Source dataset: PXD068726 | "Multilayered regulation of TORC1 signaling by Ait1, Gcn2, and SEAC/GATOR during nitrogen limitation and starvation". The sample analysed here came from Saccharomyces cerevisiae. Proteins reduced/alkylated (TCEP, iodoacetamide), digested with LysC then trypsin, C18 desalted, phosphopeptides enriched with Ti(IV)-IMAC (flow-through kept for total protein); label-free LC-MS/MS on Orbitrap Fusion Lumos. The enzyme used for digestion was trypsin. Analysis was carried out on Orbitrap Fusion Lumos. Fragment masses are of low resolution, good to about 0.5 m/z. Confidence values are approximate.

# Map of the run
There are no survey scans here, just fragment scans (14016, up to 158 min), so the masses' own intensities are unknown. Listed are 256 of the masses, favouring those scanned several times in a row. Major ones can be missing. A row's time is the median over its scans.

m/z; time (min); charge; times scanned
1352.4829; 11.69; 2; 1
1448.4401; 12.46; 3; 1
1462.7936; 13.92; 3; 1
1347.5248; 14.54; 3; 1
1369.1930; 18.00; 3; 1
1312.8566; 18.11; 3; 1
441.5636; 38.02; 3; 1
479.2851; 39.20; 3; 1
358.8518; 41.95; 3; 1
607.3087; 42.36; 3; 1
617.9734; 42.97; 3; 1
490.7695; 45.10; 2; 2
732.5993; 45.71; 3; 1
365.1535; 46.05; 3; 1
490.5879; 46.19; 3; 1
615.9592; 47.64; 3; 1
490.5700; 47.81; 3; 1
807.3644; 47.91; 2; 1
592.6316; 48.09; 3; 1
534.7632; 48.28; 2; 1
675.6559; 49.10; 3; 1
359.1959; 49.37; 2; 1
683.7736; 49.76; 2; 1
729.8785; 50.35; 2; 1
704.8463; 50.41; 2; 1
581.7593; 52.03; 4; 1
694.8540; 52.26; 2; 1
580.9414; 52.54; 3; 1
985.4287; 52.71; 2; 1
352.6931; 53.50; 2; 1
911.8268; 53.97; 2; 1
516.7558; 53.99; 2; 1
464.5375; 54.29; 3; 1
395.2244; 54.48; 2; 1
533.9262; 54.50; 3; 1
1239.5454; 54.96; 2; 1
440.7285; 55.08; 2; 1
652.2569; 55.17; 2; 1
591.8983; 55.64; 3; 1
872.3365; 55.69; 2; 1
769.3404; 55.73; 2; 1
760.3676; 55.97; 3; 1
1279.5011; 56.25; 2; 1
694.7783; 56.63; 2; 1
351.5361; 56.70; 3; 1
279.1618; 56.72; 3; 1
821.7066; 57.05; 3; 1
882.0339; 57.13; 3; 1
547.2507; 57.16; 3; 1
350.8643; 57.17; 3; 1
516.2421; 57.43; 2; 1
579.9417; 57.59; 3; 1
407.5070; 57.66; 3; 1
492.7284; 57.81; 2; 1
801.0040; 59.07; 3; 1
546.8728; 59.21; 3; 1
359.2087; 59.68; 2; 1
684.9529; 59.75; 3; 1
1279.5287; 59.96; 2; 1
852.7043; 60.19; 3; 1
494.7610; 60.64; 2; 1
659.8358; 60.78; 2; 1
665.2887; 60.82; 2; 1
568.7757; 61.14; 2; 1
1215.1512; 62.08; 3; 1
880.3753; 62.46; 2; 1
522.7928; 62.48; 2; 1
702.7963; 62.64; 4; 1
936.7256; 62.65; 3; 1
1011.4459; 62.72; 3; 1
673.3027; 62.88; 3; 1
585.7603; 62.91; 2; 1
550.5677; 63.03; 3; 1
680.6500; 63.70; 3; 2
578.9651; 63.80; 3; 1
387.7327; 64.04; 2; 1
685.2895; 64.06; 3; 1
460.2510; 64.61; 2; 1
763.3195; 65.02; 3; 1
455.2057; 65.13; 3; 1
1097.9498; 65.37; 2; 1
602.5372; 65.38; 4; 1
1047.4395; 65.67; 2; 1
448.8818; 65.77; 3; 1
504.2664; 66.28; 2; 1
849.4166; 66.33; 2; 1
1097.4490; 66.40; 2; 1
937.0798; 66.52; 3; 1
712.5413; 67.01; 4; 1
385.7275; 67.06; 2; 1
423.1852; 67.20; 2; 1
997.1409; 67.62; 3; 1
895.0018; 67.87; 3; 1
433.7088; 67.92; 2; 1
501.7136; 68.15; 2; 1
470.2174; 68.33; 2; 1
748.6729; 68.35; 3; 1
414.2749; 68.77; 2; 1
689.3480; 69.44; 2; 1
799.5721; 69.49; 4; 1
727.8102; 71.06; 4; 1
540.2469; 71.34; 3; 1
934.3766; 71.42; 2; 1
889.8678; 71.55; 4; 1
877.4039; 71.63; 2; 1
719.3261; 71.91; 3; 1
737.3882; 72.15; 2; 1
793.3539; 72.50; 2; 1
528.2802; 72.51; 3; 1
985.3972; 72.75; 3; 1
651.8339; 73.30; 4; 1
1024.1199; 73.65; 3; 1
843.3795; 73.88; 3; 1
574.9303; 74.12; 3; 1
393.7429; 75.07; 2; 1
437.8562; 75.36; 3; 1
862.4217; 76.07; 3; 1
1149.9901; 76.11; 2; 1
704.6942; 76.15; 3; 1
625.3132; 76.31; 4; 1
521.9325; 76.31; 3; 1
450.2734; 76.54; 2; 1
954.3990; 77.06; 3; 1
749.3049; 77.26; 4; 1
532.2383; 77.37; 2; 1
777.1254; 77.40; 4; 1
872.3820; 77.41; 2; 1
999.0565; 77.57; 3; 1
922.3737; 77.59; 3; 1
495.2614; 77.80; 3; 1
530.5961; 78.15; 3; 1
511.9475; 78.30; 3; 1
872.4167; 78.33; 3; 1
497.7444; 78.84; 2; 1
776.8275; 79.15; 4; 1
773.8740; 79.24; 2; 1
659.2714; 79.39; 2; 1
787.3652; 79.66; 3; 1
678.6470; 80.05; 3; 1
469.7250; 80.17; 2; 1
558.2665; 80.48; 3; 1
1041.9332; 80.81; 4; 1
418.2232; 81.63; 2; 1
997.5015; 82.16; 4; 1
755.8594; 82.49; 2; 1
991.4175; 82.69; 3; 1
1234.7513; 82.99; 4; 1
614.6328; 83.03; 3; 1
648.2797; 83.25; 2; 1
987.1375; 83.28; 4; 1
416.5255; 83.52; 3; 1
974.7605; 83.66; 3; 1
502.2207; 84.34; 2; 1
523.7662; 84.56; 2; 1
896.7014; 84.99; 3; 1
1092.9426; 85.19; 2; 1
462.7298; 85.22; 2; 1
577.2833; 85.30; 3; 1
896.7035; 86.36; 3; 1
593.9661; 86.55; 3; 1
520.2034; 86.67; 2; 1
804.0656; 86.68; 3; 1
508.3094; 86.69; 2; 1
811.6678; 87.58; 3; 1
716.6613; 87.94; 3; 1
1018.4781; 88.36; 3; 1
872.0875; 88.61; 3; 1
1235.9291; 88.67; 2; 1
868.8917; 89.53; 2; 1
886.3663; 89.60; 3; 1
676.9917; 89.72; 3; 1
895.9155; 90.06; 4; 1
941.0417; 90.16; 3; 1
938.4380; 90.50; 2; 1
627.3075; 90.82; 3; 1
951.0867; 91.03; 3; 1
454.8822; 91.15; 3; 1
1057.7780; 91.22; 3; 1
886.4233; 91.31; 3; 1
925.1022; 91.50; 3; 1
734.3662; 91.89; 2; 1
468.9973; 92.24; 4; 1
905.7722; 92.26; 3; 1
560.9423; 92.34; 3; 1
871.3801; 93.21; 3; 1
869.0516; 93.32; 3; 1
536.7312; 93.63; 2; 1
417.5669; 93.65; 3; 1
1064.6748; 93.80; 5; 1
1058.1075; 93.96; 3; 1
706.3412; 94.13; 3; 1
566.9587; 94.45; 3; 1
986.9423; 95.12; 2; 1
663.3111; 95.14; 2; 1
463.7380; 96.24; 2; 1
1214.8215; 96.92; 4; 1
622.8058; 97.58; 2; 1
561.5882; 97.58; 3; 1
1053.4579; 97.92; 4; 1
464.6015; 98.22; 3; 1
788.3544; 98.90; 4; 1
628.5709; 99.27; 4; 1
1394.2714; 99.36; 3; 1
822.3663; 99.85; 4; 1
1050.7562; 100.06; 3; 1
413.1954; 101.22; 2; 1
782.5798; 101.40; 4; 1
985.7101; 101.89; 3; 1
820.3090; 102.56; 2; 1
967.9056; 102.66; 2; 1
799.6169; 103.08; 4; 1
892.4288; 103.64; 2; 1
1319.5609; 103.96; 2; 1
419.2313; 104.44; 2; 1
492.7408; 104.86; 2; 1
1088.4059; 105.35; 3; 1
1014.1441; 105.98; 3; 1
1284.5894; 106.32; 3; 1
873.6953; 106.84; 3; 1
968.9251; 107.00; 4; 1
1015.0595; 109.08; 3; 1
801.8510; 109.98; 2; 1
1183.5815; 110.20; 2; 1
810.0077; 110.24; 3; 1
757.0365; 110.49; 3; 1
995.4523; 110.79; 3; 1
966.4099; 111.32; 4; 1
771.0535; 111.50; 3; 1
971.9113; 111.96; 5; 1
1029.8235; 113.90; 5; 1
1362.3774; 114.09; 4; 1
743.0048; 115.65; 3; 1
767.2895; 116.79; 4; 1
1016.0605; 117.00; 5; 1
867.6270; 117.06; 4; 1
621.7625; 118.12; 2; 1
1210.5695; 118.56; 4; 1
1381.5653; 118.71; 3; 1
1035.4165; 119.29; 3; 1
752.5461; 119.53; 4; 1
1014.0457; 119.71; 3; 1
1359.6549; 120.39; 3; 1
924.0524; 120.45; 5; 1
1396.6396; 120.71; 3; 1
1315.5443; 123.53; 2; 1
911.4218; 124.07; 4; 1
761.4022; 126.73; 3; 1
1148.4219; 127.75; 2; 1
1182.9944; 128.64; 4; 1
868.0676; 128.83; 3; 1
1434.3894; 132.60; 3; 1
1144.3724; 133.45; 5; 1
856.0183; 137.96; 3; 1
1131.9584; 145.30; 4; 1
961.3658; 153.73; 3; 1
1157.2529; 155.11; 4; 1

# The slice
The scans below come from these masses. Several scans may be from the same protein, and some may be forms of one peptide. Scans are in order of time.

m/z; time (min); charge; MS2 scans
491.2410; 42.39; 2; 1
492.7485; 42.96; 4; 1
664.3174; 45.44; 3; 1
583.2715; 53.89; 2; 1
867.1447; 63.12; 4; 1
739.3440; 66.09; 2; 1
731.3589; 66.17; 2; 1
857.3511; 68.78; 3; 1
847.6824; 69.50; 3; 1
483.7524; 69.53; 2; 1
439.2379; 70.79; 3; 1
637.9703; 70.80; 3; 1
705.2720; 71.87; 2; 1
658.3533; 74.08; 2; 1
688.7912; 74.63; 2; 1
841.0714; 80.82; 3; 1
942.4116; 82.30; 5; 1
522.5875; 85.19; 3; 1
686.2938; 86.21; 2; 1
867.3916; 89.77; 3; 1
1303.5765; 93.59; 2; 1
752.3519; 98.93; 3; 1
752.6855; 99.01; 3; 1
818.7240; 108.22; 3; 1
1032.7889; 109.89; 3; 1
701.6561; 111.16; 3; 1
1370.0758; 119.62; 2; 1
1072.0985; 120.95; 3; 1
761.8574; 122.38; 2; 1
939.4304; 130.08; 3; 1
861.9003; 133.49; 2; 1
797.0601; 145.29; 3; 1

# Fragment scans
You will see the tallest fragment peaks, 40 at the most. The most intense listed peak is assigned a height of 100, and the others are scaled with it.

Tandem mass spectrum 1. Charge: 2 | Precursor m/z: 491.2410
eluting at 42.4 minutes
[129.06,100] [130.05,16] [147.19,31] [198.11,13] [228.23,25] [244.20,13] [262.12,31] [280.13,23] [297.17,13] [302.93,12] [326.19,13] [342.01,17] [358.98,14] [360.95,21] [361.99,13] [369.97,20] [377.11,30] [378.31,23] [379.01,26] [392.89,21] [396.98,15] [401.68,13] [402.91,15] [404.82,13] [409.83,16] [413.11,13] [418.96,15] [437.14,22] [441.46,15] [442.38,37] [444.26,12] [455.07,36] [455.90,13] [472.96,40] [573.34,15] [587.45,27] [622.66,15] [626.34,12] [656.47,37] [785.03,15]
Explained peaks: y1-H2O = 129.06, y6-H3PO4 = 656.47, precursor-H3PO4^2 = 442.38, y2 = 262.12, y1 = 147.19, y3 or b3-H2O = 377.11, y5 = 587.45, b2 = 228.23, b3-H3PO4 = 297.17, y2-H2O = 244.20
Possible identities:
* VKS[Phospho]PLDDK (99%)
From: Spindle pole component 29 (SPC29, P33419)

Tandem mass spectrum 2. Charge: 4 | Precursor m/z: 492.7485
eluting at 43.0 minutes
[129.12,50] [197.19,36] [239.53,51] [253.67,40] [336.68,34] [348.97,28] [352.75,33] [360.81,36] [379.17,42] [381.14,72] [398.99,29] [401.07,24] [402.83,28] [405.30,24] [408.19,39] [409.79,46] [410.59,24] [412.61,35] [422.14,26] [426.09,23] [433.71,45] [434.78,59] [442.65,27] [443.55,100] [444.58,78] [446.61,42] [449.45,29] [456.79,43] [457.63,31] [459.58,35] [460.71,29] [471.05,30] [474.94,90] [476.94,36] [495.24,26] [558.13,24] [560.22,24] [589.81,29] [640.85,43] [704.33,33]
Explained peaks: b2^2 = 129.12, y12^3 = 495.24, y4 = 560.22
Possible identities:
* KQIDQHQVNDTTQQER (45%)

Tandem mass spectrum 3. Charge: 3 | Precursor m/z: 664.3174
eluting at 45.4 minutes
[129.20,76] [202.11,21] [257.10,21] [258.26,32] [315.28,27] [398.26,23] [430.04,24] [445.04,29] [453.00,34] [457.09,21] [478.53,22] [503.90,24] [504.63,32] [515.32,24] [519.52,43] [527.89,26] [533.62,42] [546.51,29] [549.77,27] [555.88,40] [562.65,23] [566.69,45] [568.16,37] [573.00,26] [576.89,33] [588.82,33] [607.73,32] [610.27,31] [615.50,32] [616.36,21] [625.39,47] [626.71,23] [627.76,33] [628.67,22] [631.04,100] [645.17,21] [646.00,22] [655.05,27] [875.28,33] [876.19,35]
Explained peaks: y1-H2O = 129.20, y10^2 = 625.39, y9^2 = 568.16, y7^2 = 453.00, y15^2 = 875.28, b15^3 = 573.00, y2-H2O = 257.10
Possible identities:
* KISNIDADDDKEENEQK (90%)
From: Non-histone protein 10 (NHP10, Q03435)

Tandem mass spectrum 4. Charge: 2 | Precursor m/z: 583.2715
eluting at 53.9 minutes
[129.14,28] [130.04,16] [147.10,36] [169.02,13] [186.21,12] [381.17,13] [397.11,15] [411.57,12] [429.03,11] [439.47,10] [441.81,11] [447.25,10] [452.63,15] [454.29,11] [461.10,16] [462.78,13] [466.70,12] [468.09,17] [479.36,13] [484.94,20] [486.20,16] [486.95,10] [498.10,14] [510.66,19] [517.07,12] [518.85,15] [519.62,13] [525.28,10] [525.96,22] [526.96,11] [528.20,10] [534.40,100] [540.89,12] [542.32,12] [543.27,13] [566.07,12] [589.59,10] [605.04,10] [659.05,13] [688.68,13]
Explained peaks: precursor-H3PO4^2 = 534.40, y1 = 147.10, a1 or y1-H2O = 129.14, y4 = 468.09, b4 = 498.10, y3 = 381.17
Possible identities:
* RS[Phospho]SSSISSFK (30%)
* RSSS[Phospho]SISSFK (20%)
* RSS[Phospho]SSISSFK (20%)
* RSSSS[Phospho]ISSFK (15%)
The peaks do not settle the modification site.
From: Repressor of RNA polymerase III transcription MAF1 (MAF1, P41910)

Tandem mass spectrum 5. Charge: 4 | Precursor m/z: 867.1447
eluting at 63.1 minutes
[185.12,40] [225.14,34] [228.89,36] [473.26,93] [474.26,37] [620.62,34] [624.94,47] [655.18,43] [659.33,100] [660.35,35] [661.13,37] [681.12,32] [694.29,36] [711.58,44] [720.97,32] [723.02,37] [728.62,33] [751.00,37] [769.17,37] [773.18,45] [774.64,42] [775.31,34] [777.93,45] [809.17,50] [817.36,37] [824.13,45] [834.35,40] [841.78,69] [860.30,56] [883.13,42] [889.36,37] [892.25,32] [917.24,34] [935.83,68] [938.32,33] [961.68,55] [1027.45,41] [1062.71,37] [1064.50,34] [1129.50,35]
Explained peaks: y6 = 659.33, y4 = 473.26, y8 = 860.30, y9 = 961.68, y7 = 773.18, b14^2 = 777.93, b19^2 = 1027.45, y4 13C = 474.26, y10 = 1062.71, y6 13C = 660.35, b2 = 225.14, b13^2 = 720.97
Possible identities:
* SHS[Phospho]HSAATRPTLNNINNTGM[Oxidation]TTTTSNGEPNSR at M+1 (30%)
* SHSHS[Phospho]AATRPTLNNINNTGM[Oxidation]TTTTSNGEPNSR at M+1 (25%)
* SHSHSAATRPT[Phospho]LNNINNTGM[Oxidation]TTTTSNGEPNSR at M+1 (15%)
* SHSHSAAT[Phospho]RPTLNNINNTGM[Oxidation]TTTTSNGEPNSR at M+1 (15%)
The peaks do not settle the modification site.
From: Protein MLF3 (MLF3, P32047)

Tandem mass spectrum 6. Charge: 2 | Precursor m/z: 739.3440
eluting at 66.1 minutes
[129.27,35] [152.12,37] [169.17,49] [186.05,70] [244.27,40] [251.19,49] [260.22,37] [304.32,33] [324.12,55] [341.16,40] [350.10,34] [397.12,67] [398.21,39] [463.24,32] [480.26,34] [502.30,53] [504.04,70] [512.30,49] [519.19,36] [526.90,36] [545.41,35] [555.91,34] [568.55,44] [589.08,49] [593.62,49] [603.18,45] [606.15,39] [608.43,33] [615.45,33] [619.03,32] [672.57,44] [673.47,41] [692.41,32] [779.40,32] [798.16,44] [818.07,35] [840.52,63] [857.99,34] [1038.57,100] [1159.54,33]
Explained peaks: y9 = 1038.57, b2 = 186.05, y3 = 397.12, y7 = 840.52, y4 = 512.30, y2 = 260.22, b5-H2O = 519.19
Possible identities:
* ANSS[Phospho]PTTNIDHLK (80%)
* ANS[Phospho]SPTTNIDHLK (15%)
The peaks do not settle the modification site.
From: Vacuolar protein sorting-associated protein 27 (VPS27, P40343)

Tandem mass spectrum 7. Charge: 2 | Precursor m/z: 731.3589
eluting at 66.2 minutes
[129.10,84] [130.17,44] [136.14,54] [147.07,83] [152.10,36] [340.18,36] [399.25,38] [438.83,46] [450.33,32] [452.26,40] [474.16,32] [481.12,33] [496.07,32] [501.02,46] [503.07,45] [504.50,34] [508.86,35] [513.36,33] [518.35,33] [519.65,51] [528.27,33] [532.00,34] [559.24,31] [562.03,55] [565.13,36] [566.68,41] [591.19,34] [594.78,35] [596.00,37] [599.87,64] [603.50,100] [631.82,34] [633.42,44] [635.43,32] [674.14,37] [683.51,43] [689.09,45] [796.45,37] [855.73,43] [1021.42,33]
Explained peaks: y1-H2O = 129.10, y1 = 147.07, y10^2 = 562.03, y7 = 796.45, b3 = 340.18, b5 = 565.13, y9^2 = 513.36
Possible identities:
* TGT[Phospho]PQTFSSSIKK (90%)
From: SAGA complex subunit SGF73 (SGF73, P53165)

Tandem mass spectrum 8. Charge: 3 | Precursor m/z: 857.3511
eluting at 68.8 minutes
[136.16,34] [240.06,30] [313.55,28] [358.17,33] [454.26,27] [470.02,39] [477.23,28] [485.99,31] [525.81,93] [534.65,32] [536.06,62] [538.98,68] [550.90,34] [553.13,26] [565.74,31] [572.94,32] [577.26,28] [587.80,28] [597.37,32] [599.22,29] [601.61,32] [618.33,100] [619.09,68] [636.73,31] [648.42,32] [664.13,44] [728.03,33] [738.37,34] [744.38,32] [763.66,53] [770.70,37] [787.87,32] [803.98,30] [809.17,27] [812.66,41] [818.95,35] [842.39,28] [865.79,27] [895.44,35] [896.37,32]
Explained peaks: none
Possible identities: unassigned

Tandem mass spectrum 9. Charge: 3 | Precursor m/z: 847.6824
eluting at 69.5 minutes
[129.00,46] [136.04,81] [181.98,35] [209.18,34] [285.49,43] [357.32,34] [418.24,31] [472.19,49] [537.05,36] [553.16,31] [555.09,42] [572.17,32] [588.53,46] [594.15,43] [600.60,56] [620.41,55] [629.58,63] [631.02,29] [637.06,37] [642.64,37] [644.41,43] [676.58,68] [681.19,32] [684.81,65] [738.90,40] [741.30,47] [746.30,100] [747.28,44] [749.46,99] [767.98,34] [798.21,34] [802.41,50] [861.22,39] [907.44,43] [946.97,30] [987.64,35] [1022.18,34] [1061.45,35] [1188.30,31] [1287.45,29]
Explained peaks: y7 = 746.30, b2^2 = 136.04, a1 or y1-H2O = 129.00, y7 13C = 747.28, b10^2 = 555.09, y8 = 861.22, y10 = 1061.45, b16^2 = 946.97, y6-H2O = 631.02, y11-NH3 = 1287.45
Possible identities:
* RNSM[Oxidation]DDASTDQY[Phospho]SLDPGDSDKK (30%)
* RNSM[Oxidation]DDAS[Phospho]TDQYSLDPGDSDKK (25%)
* RNSM[Oxidation]DDAST[Phospho]DQYSLDPGDSDKK (15%)
* RNSM[Oxidation]DDASTDQYS[Phospho]LDPGDSDKK (10%)
The peaks do not settle the modification site.
From: Histone deacetylase complex subunit CTI6 (CTI6, Q08923), if the peptide is right

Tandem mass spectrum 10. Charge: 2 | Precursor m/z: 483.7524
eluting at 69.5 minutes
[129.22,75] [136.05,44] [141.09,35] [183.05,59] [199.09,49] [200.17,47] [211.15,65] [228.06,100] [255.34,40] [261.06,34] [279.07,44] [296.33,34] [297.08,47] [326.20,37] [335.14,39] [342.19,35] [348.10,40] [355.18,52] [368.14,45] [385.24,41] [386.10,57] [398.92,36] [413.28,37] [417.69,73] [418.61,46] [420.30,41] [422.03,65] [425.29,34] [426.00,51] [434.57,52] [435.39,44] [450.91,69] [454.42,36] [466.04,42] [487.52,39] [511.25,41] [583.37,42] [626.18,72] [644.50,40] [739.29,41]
Explained peaks: b2 = 228.06, y5 = 626.18, immonium Y = 136.05, y6 = 739.29, y4 = 511.25, y3 = 348.10, y2 = 261.06
Possible identities:
* LNLDYSNK (99%)
From: Nuclear segregation protein BFR1 (BFR1, P38934)

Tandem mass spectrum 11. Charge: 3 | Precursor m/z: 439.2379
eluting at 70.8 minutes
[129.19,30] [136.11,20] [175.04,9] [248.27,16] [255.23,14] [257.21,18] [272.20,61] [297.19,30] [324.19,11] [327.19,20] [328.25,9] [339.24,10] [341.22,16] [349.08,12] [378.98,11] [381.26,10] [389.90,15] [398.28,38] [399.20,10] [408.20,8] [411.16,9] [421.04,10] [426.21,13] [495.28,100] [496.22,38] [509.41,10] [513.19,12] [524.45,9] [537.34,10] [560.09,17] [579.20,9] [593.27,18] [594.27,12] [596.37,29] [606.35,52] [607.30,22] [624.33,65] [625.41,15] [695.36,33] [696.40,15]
Explained peaks: y9^2 or y5-H3PO4 = 495.28, b6 = 624.33, y2 = 272.20, b6-H2O = 606.35, y4-H3PO4 = 398.28, y4 = 496.22, y5^2 = 297.19, b6-H2O 13C = 607.30, b3 = 327.19, y5 = 593.27, y11-H3PO4^2 = 560.09, y3-H3PO4 or y7-H3PO4^2 = 341.22, b6 13C = 625.41, y4-H3PO4 13C = 399.20, a5 = 509.41, b5 = 537.34, y1 = 175.04, y10-H3PO4^2 = 524.45
Possible identities:
* VARPLSVPGS[Phospho]PR (98%)
From: Glycogen [starch] synthase isoform 2 (GSY2, P27472)

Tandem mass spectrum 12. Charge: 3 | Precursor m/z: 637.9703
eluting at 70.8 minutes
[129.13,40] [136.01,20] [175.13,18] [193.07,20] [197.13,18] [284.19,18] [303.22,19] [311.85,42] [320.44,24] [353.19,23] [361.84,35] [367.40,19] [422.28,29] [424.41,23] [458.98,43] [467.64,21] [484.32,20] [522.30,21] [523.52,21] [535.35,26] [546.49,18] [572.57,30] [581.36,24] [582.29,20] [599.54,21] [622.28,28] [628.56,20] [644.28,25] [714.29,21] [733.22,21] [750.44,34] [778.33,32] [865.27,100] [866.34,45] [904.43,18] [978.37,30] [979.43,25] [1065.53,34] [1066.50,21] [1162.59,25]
Explained peaks: y6 = 865.27, y6 13C = 866.34, b8-H2O^2 = 458.98, b5^2 = 311.85, y8 = 1065.53, b6 = 750.44, y5 = 778.33, y7 = 978.37, y3 = 422.28, b5 = 622.28, y4 = 535.35, y9 = 1162.59, b3-H2O = 353.19, b7^2 = 424.41, b8^2 = 467.64, y8 13C = 1066.50, y1 = 175.13
Possible identities:
* KLEHNQPSISY[Phospho]IC[Carbamidomethyl]SR (99%)
From: Protein kinase MCK1 (MCK1, P21965)

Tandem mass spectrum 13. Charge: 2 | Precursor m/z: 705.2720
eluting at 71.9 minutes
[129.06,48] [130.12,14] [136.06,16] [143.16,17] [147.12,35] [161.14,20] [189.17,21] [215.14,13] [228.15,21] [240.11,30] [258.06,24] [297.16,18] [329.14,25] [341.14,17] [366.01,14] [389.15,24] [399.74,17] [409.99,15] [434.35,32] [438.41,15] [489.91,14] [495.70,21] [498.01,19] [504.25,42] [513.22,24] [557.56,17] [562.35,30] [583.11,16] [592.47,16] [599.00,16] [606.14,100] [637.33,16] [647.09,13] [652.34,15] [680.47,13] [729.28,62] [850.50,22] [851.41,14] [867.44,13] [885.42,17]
Explained peaks: y11-H3PO4^2 = 606.14, y6 = 729.28, y1-H2O = 129.06, y4 = 504.25, y1 = 147.12, y10-H3PO4^2 = 562.35, b4-H3PO4 = 329.14, b3-H3PO4 = 258.06, y3 = 389.15, b2 = 189.17, a2 = 161.14, y8-H3PO4 = 885.42, b6-H3PO4 = 583.11
Possible identities:
* TSS[Phospho]ASS[Phospho]PQDLEK (35%)
* TSSAS[Phospho]S[Phospho]PQDLEK (30%)
* TSS[Phospho]AS[Phospho]SPQDLEK (25%)
The peaks do not settle the modification site.
From: Ammonia transport outward protein 3 (ATO3, Q12359)

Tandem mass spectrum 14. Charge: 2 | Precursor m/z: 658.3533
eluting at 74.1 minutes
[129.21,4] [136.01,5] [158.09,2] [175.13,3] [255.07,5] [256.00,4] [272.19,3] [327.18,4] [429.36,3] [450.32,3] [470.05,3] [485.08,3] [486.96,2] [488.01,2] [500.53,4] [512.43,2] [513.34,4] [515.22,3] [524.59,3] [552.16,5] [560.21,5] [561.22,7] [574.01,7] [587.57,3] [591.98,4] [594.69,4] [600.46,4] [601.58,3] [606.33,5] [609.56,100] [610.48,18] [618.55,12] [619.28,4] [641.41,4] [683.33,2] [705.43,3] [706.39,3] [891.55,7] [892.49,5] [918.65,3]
The same neutral mass as scan 11, at another charge, but 3 min later. A modification may sit on another residue here, which would move the fragments between the two sites. The peaks in common include scan 11's b3, y1 and y2.
Explained peaks: precursor-H3PO4^2 = 609.56, y9-H3PO4 = 891.55, b6-H3PO4 = 606.33, b3 = 327.18, y5 = 513.34, b7-H3PO4 = 705.43, y1 = 175.13, y2 = 272.19, y1-NH3 = 158.09
Possible identities:
* VARPLS[Phospho]VPGSPR (55%)
* VARPLSVPGS[Phospho]PR (40%)
The peaks do not settle the modification site.
From: Glycogen [starch] synthase isoform 2 (GSY2, P27472)

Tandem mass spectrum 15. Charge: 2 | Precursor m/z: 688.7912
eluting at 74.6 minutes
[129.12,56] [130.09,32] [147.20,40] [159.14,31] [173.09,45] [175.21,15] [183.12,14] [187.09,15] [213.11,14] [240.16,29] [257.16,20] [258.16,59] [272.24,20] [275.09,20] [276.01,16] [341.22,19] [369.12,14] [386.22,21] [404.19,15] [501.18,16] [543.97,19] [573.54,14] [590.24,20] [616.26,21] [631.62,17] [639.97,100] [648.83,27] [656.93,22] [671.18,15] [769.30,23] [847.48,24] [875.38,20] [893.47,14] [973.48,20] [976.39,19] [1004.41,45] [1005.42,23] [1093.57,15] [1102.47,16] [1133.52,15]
Explained peaks: precursor-H3PO4^2 = 639.97, y2-NH3 = 258.16, a1 = 129.12, b8-H3PO4 = 1004.41, y1 = 147.20, immonium W = 159.14, b8-H3PO4 13C = 1005.42, b6-H2O = 769.30, y3-H2O = 386.22, y4 = 590.24, b2 = 272.24, y2-H2O = 257.16, b7-H3PO4 = 875.38, b7 = 973.48, y2 = 275.09, b3-H3PO4 = 341.22, b8 = 1102.47, y3 = 404.19, y5^2 = 369.12
Possible identities:
* RDS[Phospho]NSFWEQK (85%)
* RDSNS[Phospho]FWEQK (10%)
The peaks do not settle the modification site.
From: Repressor of RNA polymerase III transcription MAF1 (MAF1, P41910)

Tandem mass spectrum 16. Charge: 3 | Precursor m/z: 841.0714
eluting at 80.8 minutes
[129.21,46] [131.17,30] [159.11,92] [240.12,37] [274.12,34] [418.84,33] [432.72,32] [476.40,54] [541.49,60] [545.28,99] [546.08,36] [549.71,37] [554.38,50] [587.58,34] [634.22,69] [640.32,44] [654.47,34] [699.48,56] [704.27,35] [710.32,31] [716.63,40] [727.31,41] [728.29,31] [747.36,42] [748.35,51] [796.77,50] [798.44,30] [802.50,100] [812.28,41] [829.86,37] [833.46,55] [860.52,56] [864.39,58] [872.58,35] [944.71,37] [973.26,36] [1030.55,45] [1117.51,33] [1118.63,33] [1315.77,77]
Explained peaks: y12 = 1315.77, y5 = 634.22, b8 = 864.39, y7 = 860.52, b9^2 = 476.40, b11-H3PO4^2 or b16^3 = 554.38, a1 = 129.21, y9 = 1030.55, b6 = 640.32, y6 = 747.36, b7 = 727.31, y10 = 1117.51, b8^2 = 432.72
Possible identities:
* RTAPDVSHSSS[Phospho]PTSGILIEENSR at M+1 (80%)
* RTAPDVSHSS[Phospho]SPTSGILIEENSR at M+1 (15%)
The peaks do not settle the modification site.
From: Auxilin-like clathrin uncoating factor SWA2 (SWA2, Q06677)

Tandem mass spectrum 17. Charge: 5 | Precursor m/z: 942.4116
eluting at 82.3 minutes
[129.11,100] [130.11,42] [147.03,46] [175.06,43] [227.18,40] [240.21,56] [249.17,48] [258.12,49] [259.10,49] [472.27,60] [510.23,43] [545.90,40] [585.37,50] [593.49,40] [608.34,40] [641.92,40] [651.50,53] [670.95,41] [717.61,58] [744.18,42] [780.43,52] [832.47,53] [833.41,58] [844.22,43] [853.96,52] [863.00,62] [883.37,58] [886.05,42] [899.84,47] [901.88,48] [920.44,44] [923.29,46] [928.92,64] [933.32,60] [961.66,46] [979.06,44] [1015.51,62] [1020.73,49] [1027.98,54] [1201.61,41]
Explained peaks: none
Possible identities: not identified

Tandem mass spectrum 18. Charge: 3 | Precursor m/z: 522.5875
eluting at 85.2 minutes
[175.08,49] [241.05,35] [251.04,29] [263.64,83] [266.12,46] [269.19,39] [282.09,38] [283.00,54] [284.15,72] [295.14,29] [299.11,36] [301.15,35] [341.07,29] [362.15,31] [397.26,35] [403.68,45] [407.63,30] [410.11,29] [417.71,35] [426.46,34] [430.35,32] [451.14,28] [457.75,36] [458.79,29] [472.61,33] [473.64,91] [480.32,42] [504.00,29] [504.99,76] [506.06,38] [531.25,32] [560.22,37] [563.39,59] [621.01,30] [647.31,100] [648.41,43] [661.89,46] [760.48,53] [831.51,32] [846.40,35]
Explained peaks: y5 = 647.31, y2 = 284.15, y6 = 760.48, y2-H2O = 266.12, b7^2 = 403.68, y5 13C = 648.41, y8^2 = 480.32, y4 = 560.22, y3 = 397.26, y7 = 831.51, b9^2 = 504.00, b8-H2O^2 = 451.14
Possible identities:
* IDNS[Phospho]PQAISYLHK (99%)
From: SCF E3 ubiquitin ligase complex F-box protein GRR1 (GRR1, P24814)

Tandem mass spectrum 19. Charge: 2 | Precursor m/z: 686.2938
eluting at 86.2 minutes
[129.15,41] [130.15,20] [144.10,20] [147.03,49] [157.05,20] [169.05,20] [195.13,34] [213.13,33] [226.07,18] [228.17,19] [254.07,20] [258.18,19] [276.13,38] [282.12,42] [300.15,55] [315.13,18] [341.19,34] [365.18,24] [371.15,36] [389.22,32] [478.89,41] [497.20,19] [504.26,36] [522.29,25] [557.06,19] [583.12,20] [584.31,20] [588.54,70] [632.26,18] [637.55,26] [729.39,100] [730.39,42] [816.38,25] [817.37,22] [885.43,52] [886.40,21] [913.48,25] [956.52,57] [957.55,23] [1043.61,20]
Explained peaks: y6 = 729.39, b3-H3PO4 = 300.15, b9-H3PO4 = 885.43, y1 = 147.03, y6 13C = 730.39, y1-H2O = 129.15, y2 = 276.13, b4-H3PO4 = 371.15, y4 = 504.26, b2-H2O = 213.13, y3 = 389.22, precursor-H3PO4^2 = 637.55, y7 = 816.38, y10-H3PO4^2 = 522.29, y6^2 = 365.18, y10-H3PO4 = 1043.61, b1 = 144.10, y2-H2O = 258.18, y5 = 632.26
Possible identities:
* [Acetyl]-TSS[Phospho]ASSPQDLEK (45%)
* [Acetyl]-TSSAS[Phospho]SPQDLEK (20%)
* [Acetyl]-TS[Phospho]SASSPQDLEK (15%)
* [Acetyl]-TSSASS[Phospho]PQDLEK (15%)
The peaks do not settle the modification site.
From: Ammonia transport outward protein 3 (ATO3, Q12359)

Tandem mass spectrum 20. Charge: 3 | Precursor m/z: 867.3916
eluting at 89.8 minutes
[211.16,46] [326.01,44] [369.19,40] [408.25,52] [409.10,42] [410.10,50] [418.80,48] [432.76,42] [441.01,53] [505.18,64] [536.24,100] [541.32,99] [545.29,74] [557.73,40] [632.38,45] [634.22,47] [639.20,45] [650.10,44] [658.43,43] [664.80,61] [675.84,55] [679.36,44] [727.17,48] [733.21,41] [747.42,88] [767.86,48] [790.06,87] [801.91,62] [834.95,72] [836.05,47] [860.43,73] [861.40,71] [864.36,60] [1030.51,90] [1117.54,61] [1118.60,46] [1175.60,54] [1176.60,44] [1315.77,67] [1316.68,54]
Explained peaks: b5 = 541.32, y9 = 1030.51, y6 = 747.42, y7 = 860.43, precursor-H3PO4^3 = 834.95, y12 = 1315.77, y4 = 505.18, y10 = 1117.54, b8 = 864.36, y12 13C = 1316.68, b4-H2O = 408.25, y5 = 634.22, y10 13C = 1118.60, y12^2 = 658.43, b8^2 = 432.76
Possible identities:
* RTAPDVSHS[Phospho]SS[Phospho]PTSGILIEENSR (45%)
* RTAPDVSHSS[Phospho]S[Phospho]PTSGILIEENSR (40%)
* RTAPDVSHS[Phospho]S[Phospho]SPTSGILIEENSR (5%)
The peaks do not settle the modification site.
From: Auxilin-like clathrin uncoating factor SWA2 (SWA2, Q06677)

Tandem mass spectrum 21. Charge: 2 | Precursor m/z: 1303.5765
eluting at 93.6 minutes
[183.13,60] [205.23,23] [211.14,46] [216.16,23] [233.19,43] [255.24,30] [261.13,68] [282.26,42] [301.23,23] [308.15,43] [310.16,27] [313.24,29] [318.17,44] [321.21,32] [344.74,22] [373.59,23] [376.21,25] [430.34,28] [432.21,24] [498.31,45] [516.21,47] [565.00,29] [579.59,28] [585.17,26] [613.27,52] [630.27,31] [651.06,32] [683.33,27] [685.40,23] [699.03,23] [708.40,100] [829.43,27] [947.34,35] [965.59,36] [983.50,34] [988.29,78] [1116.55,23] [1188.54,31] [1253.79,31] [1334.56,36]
Explained peaks: y6 = 708.40, y17^2 or y18-H3PO4^2 = 988.29, b2 = 261.13, b6-NH3 = 613.27, b5-NH3 = 516.21, b3 = 318.17, a2 = 233.19, y12-H3PO4 = 1334.56, y8 = 965.59, y3 = 321.21, b6 = 630.27, precursor-H3PO4^2 = 1253.79, y5 = 579.59, y4-H2O = 432.21, y2-H2O = 216.16, b3-NH3 = 301.23
Possible identities:
* LFGTNPIAETEES[Phospho]GNEKEEESSK at M+1 (65%)
* LFGTNPIAET[Phospho]EESGNEKEEESSK at M+1 (10%)
* LFGTNPIAETEESGNEKEEESS[Phospho]K at M+1 (5%)
The peaks do not settle the modification site.
From: Nucleolar protein 12 (NOP12, Q08208)

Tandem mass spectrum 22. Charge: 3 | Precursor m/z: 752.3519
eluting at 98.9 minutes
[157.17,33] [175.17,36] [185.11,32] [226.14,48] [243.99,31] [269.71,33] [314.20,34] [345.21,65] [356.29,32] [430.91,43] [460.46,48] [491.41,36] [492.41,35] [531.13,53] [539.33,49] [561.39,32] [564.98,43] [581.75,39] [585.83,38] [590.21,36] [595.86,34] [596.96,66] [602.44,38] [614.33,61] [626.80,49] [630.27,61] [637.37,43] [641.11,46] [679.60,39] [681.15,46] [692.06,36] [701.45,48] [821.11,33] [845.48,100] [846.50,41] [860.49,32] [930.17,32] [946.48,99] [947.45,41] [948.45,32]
Explained peaks: y9 = 845.48, y10 = 946.48, y3 = 345.21, y6 = 630.27, y5 = 531.13, y4 = 460.46, y7 = 701.45, y9 13C = 846.50, y10 13C = 947.45, y1 = 175.17, y1-H2O = 157.17
Possible identities:
* ETTPQSSNS[Phospho]PSITGSAVADVAR (35%)
* ETT[Phospho]PQSSNSPSITGSAVADVAR (20%)
* ETTPQSSNSPS[Phospho]ITGSAVADVAR (10%)
* ET[Phospho]TPQSSNSPSITGSAVADVAR (5%)
The peaks do not settle the modification site.
From: Auxilin-like clathrin uncoating factor SWA2 (SWA2, Q06677), if the peptide is right

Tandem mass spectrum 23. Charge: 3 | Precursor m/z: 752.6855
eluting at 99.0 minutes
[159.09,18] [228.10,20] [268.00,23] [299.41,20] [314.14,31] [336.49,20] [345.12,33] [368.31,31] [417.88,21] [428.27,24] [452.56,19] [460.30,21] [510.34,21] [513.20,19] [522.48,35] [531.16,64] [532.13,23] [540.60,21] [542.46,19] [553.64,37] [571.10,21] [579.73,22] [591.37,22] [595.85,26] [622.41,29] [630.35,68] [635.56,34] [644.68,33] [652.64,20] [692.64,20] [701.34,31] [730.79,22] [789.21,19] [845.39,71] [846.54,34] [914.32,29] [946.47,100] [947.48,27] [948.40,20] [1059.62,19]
Explained peaks: y10 = 946.47, y9 = 845.39, y6 = 630.35, y5 = 531.16, y9 13C = 846.54, y3 = 345.12, b3-H3PO4 = 314.14, y7 = 701.34, y13^2 = 622.41, b9-H3PO4 = 914.32, y10 13C = 947.48, y5 13C = 532.13, y4 = 460.30, y2-H2O = 228.10, y11 = 1059.62, y5-H2O = 513.20
Possible identities:
* ETT[Phospho]PQSSNSPSITGSAVADVAR at M+1 (50%)
* ETTPQSSNS[Phospho]PSITGSAVADVAR at M+1 (15%)
* ET[Phospho]TPQSSNSPSITGSAVADVAR at M+1 (15%)
* ETTPQSS[Phospho]NSPSITGSAVADVAR at M+1 (5%)
The peaks do not settle the modification site.
From: Auxilin-like clathrin uncoating factor SWA2 (SWA2, Q06677)

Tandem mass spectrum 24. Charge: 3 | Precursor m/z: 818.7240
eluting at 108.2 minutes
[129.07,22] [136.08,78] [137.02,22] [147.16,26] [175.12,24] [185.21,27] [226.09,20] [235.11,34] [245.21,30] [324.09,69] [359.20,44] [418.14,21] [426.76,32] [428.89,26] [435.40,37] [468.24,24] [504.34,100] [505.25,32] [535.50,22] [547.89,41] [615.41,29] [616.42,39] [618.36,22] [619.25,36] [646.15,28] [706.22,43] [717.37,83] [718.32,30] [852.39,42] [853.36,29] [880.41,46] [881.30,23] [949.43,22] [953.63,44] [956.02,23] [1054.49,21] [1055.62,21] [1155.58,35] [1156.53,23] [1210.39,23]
Explained peaks: y4 = 504.34, b6 = 717.37, immonium Y = 136.08, b2 = 324.09, b7 = 880.41, b6^2 = 359.20, y8 = 953.63, y7 = 852.39, b8-H3PO4^2 = 435.40, y10 = 1155.58, y7^2 = 426.76, y4 13C = 505.25, b6 13C = 718.32, y7 13C = 853.36, b5 = 646.15, y1 = 147.16, b7 13C = 881.30, y10 13C = 1156.53, b8-H2O = 949.43, y1-H2O or a1 = 129.07, y5 = 618.36, b9 or y9 = 1054.49, b2-H3PO4 = 226.09
Possible identities:
* RS[Phospho]PPQAYSSSSATTTFSNPFIK (99%)
From: Protein MLF3 (MLF3, P32047)

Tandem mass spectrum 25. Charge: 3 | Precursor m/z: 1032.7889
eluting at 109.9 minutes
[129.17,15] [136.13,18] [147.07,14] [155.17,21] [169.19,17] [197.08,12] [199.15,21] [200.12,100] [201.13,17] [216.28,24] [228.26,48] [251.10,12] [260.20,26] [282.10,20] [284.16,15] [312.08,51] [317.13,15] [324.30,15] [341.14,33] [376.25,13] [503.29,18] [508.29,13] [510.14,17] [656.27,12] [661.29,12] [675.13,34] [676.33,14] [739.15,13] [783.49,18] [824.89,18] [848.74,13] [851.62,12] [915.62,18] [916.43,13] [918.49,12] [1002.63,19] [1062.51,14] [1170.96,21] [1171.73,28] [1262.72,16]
Explained peaks: a2 = 200.12, b2 = 228.26, y6 = 675.13, b3 = 341.14, y19^2 = 1171.73, y2 = 260.20, y20-H3PO4^2 = 1170.96, immonium Y = 136.13, y4 = 503.29, b3-NH3 = 324.30, y1-H2O = 129.17, y1 = 147.07, y6 13C = 676.33, b14-H2O^2 = 851.62, y15^2 = 918.49
Possible identities:
* NLLTNTPVDYEYES[Phospho]DAEEEQGDKDIK at M+1 (65%)
* NLLTNT[Phospho]PVDYEYESDAEEEQGDKDIK at M+1 (15%)
* NLLTNTPVDYEY[Phospho]ESDAEEEQGDKDIK at M+1 (10%)
The peaks do not settle the modification site.
From: Ribosome biogenesis protein MAK21 (MAK21, Q12176)

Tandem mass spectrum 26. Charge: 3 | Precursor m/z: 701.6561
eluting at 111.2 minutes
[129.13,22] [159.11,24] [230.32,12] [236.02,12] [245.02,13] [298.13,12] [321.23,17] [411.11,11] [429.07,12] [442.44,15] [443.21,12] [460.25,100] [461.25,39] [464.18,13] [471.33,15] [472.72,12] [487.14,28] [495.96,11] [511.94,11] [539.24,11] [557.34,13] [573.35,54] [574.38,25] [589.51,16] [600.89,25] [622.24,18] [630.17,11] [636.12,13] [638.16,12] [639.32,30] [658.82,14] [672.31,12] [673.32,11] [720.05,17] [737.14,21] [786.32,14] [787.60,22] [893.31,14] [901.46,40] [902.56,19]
Explained peaks: y4 = 460.25, y5 = 573.35, y8 = 901.46, y4 13C = 461.25, b6-H3PO4 = 639.32, y5 13C = 574.38, b6 = 737.14, y8 13C = 902.56, y7 = 786.32, b8-H3PO4 = 893.31, b11^2 = 658.82, y6 = 672.31, b5 = 638.16, b9-H3PO4^2 or b8^2 = 495.96
Possible identities:
* KNS[Phospho]NNVS[Phospho]SPLDNVIPTSR at M+1 (55%)
* KNS[Phospho]NNVSS[Phospho]PLDNVIPTSR at M+1 (30%)
The peaks do not settle the modification site.
From: Protein MLF3 (MLF3, P32047)

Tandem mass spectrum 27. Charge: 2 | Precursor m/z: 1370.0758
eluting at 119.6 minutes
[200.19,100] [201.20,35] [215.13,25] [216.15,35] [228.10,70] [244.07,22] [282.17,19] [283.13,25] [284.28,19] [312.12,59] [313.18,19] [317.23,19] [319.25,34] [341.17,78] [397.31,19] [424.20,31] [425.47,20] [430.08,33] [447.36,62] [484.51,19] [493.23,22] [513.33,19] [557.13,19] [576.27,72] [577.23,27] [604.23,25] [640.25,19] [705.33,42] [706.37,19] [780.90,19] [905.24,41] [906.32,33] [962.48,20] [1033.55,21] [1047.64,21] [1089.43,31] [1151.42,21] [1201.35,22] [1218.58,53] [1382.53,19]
Explained peaks: a2 = 200.19, b3 = 341.17, y5 = 576.27, b2 = 228.10, y4 = 447.36, y11-H3PO4 = 1218.58, y6 = 705.33, y8 = 905.24, y3 = 319.25, y10-H3PO4 = 1089.43, b4-H2O = 424.20, y5 13C = 577.23, y2-H2O = 244.07, b4-NH3 = 425.47, b6-NH3 = 640.25, y6 13C = 706.37
Possible identities:
* NLLTNTPVDYEYES[Phospho]DAEEEQGDK (75%)
* NLLTNT[Phospho]PVDYEYESDAEEEQGDK (5%)
The peaks do not settle the modification site.
From: Ribosome biogenesis protein MAK21 (MAK21, Q12176), if the peptide is right

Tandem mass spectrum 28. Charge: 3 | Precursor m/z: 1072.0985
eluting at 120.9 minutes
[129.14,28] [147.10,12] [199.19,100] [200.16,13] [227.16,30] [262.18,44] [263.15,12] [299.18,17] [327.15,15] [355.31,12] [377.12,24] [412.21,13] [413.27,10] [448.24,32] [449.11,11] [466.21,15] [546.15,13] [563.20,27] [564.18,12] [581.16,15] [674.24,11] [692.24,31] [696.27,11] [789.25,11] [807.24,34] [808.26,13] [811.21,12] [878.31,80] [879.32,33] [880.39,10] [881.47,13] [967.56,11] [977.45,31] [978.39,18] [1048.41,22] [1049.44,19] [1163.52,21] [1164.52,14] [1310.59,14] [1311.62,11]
Explained peaks: a2 = 199.19, y8 = 878.31, y2 = 262.18, y7 = 807.24, y8 13C = 879.32, y4 = 448.24, y9 = 977.45, y6 = 692.24, b2 = 227.16, y1-H2O = 129.14, y5 = 563.20, y3 = 377.12, y10 = 1048.41, y11 = 1163.52, y10 13C = 1049.44, y9 13C = 978.39, a3 = 327.15, y11 13C = 1164.52, y12 = 1310.59, y5-NH3 = 546.15, y7 13C = 808.26, b4 = 412.21, b3 or b7-H3PO4^2 = 355.31, y5 13C = 564.18, y1 = 147.10, y6-H2O or b6-H2O = 674.24, y12 13C = 1311.62, y7-H2O or b7-H2O = 789.25, y4 13C = 449.11
Possible identities:
* LIQGLS[Phospho]DDDDAKS[Phospho]EQEFDAVADEDADDK (99%)
From: Ribosome biogenesis protein MAK21 (MAK21, Q12176)

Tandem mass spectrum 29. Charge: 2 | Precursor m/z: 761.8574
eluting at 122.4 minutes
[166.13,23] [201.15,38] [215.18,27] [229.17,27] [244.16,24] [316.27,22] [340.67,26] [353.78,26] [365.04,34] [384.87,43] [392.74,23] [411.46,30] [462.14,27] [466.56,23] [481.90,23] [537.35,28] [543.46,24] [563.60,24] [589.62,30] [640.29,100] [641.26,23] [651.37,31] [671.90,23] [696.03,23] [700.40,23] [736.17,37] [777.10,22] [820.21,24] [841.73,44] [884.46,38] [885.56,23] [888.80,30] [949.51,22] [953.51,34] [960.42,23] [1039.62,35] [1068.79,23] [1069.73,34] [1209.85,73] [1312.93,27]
Explained peaks: y6 = 640.29, y8 = 884.46, a2 = 201.15, b6 = 736.17, y9-H3PO4 = 953.51, b2 = 229.17, y5 = 543.46, y8 13C = 885.56, y6 13C = 641.26
Possible identities:
* DLQDS[Phospho]PFPSAPLR (99%)
From: F-actin-capping protein subunit beta (CAP2, P13517)

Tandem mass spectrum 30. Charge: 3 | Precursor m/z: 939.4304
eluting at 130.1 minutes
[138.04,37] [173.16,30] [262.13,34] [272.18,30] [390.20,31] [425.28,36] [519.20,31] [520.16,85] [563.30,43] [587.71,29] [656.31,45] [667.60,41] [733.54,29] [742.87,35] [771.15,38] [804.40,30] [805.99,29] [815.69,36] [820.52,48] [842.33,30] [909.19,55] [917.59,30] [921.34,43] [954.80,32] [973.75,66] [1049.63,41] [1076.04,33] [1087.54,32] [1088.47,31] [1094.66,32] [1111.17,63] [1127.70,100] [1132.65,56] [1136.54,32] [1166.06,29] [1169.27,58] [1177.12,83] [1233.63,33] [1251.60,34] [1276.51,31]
Explained peaks: y5 = 520.16, y8 = 820.52, y9 = 921.34, y10 = 1049.63, b4-H3PO4 = 425.28, y2 = 262.13, y12 = 1251.60, y11 = 1136.54, y7 = 733.54
Possible identities:
* NKS[Phospho]IS[Phospho]TLNLFSTVDSQTSNVGSNSR (30%)
* NKS[Phospho]IST[Phospho]LNLFSTVDSQTSNVGSNSR (15%)
* NKSIS[Phospho]T[Phospho]LNLFSTVDSQTSNVGSNSR (10%)
* NKS[Phospho]ISTLNLFS[Phospho]TVDSQTSNVGSNSR (10%)
The peaks do not settle the modification site.
From: Chitin synthase regulator SKT5 (SKT5, P34226), if the peptide is right

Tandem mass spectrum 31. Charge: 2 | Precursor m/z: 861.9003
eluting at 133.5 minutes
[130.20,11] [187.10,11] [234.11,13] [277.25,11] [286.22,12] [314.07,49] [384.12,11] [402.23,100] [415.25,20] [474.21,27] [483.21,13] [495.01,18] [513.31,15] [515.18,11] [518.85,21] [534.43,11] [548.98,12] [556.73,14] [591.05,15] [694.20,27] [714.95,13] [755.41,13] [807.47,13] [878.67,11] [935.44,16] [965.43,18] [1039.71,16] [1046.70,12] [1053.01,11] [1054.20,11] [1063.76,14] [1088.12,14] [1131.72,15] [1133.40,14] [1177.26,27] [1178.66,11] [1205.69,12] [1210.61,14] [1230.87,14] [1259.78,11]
Explained peaks: y4 = 402.23, b3-H3PO4 = 314.07, y6 = 694.20, b4-H3PO4 = 415.25, y8 = 935.44, y5-H2O or b4 = 513.31, y10 = 1210.61, y7 = 807.47, a3 = 384.12
Possible identities:
* S[Phospho]FPTFQQLYEPGTK (95%)
From: Mitochondrial division protein 1 (MDV1, P47025)

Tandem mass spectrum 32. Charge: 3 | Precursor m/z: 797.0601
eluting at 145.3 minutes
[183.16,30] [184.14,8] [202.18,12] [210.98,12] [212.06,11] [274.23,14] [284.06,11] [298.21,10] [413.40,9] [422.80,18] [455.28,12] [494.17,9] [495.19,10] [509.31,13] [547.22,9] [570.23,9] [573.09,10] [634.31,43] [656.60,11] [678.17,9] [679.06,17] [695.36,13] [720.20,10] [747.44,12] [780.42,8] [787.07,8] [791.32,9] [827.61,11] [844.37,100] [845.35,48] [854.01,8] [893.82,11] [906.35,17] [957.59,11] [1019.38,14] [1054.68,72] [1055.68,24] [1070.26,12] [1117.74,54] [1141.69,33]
Explained peaks: y8 = 844.37, y10 = 1054.68, y8 13C = 845.35, y6 = 634.31, y11 = 1141.69, y10 13C = 1055.68, y8^2 = 422.80, b7 = 906.35, y2 = 274.23, b6-H3PO4 = 695.36, y7 = 747.44, b2 or y3^2 = 202.18, y9 = 957.59, y5 = 547.22, precursor-H2O^3 = 791.32
Possible identities:
* SNS[Phospho]FYNLQTISPIPISGSEVR (50%)
* S[Phospho]NSFYNLQTISPIPISGSEVR (30%)
* SNSFY[Phospho]NLQTISPIPISGSEVR (15%)
The peaks do not settle the modification site.
From: Protein MLF3 (MLF3, P32047)

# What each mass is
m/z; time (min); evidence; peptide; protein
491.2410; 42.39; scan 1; VKS[Phospho]PLDDK; SPC29
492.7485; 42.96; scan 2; KQIDQHQVNDTTQQER (only a guess); -
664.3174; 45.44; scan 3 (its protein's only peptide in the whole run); KISNIDADDDKEENEQK; NHP10 (rests on one peptide)
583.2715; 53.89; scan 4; RS[Phospho]SSSISSFK (site uncertain); MAF1
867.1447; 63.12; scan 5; SHS[Phospho]HSAATRPTLNNINNTGM[Oxidation]TTTTSNGEPNSR at M+1 (site uncertain); MLF3
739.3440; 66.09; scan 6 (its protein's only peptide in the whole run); ANSS[Phospho]PTTNIDHLK (site uncertain); VPS27 (rests on one peptide)
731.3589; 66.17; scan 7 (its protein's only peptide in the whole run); TGT[Phospho]PQTFSSSIKK; SGF73 (rests on one peptide)
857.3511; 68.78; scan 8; unknown; -
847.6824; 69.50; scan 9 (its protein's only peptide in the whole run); RNSM[Oxidation]DDASTDQY[Phospho]SLDPGDSDKK (only a guess); CTI6, if the peptide is right (rests on one peptide)
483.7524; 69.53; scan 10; LNLDYSNK; BFR1
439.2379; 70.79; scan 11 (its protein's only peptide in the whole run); VARPLSVPGS[Phospho]PR; GSY2 (rests on one peptide)
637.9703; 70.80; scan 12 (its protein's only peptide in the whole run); KLEHNQPSISY[Phospho]IC[Carbamidomethyl]SR; MCK1 (rests on one peptide)
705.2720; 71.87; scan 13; TSS[Phospho]ASS[Phospho]PQDLEK (site uncertain); ATO3
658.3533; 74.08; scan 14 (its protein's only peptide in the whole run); VARPLS[Phospho]VPGSPR (site uncertain); GSY2 (rests on one peptide)
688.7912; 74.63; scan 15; RDS[Phospho]NSFWEQK (site uncertain); MAF1
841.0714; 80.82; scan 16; RTAPDVSHSSS[Phospho]PTSGILIEENSR at M+1 (site uncertain); SWA2
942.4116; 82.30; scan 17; unknown; -
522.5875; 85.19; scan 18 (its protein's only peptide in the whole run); IDNS[Phospho]PQAISYLHK; GRR1 (rests on one peptide)
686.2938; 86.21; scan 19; [Acetyl]-TSS[Phospho]ASSPQDLEK (site uncertain); ATO3
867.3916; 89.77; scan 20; RTAPDVSHS[Phospho]SS[Phospho]PTSGILIEENSR (site uncertain); SWA2
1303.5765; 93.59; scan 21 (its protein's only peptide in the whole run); LFGTNPIAETEES[Phospho]GNEKEEESSK at M+1 (site uncertain); NOP12 (rests on one peptide)
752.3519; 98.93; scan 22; ETTPQSSNS[Phospho]PSITGSAVADVAR (only a guess); SWA2, if the peptide is right
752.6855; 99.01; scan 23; ETT[Phospho]PQSSNSPSITGSAVADVAR at M+1 (site uncertain); SWA2
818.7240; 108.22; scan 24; RS[Phospho]PPQAYSSSSATTTFSNPFIK; MLF3
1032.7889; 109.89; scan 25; NLLTNTPVDYEYES[Phospho]DAEEEQGDKDIK at M+1 (site uncertain); MAK21
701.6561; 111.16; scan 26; KNS[Phospho]NNVS[Phospho]SPLDNVIPTSR at M+1 (site uncertain); MLF3
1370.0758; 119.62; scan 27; NLLTNTPVDYEYES[Phospho]DAEEEQGDK (uncertain); MAK21, if the peptide is right
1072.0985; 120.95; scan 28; LIQGLS[Phospho]DDDDAKS[Phospho]EQEFDAVADEDADDK; MAK21
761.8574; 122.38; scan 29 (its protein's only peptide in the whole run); DLQDS[Phospho]PFPSAPLR; CAP2 (rests on one peptide)
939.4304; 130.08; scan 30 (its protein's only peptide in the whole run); NKS[Phospho]IS[Phospho]TLNLFSTVDSQTSNVGSNSR (only a guess); SKT5, if the peptide is right (rests on one peptide)
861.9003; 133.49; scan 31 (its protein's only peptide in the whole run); S[Phospho]FPTFQQLYEPGTK; MDV1 (rests on one peptide)
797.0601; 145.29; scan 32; SNS[Phospho]FYNLQTISPIPISGSEVR (site uncertain); MLF3

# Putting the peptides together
- Scans 4 and 15: 2 peptides of Repressor of RNA polymerase III transcription MAF1 (MAF1, P41910). These scans cover residues 88-97 and 176-185 of its 395 residues.
- Scans 5, 24, 26 and 32: 4 peptides of Protein MLF3 (MLF3, P32047). These scans cover residues 46-66, 72-89, 191-222 and 264-285 of its 452 residues.
- Scans 16, 20 and 23: 2 peptides of Auxilin-like clathrin uncoating factor SWA2 (SWA2, Q06677). These scans cover residues 23-44 and 302-324 of its 668 residues. Scan 22 may belong here too.
- Scans 25 and 28: 2 peptides of Ribosome biogenesis protein MAK21 (MAK21, Q12176). These scans cover residues 68-95 and 697-722 of its 1025 residues. Scan 27 may belong here too.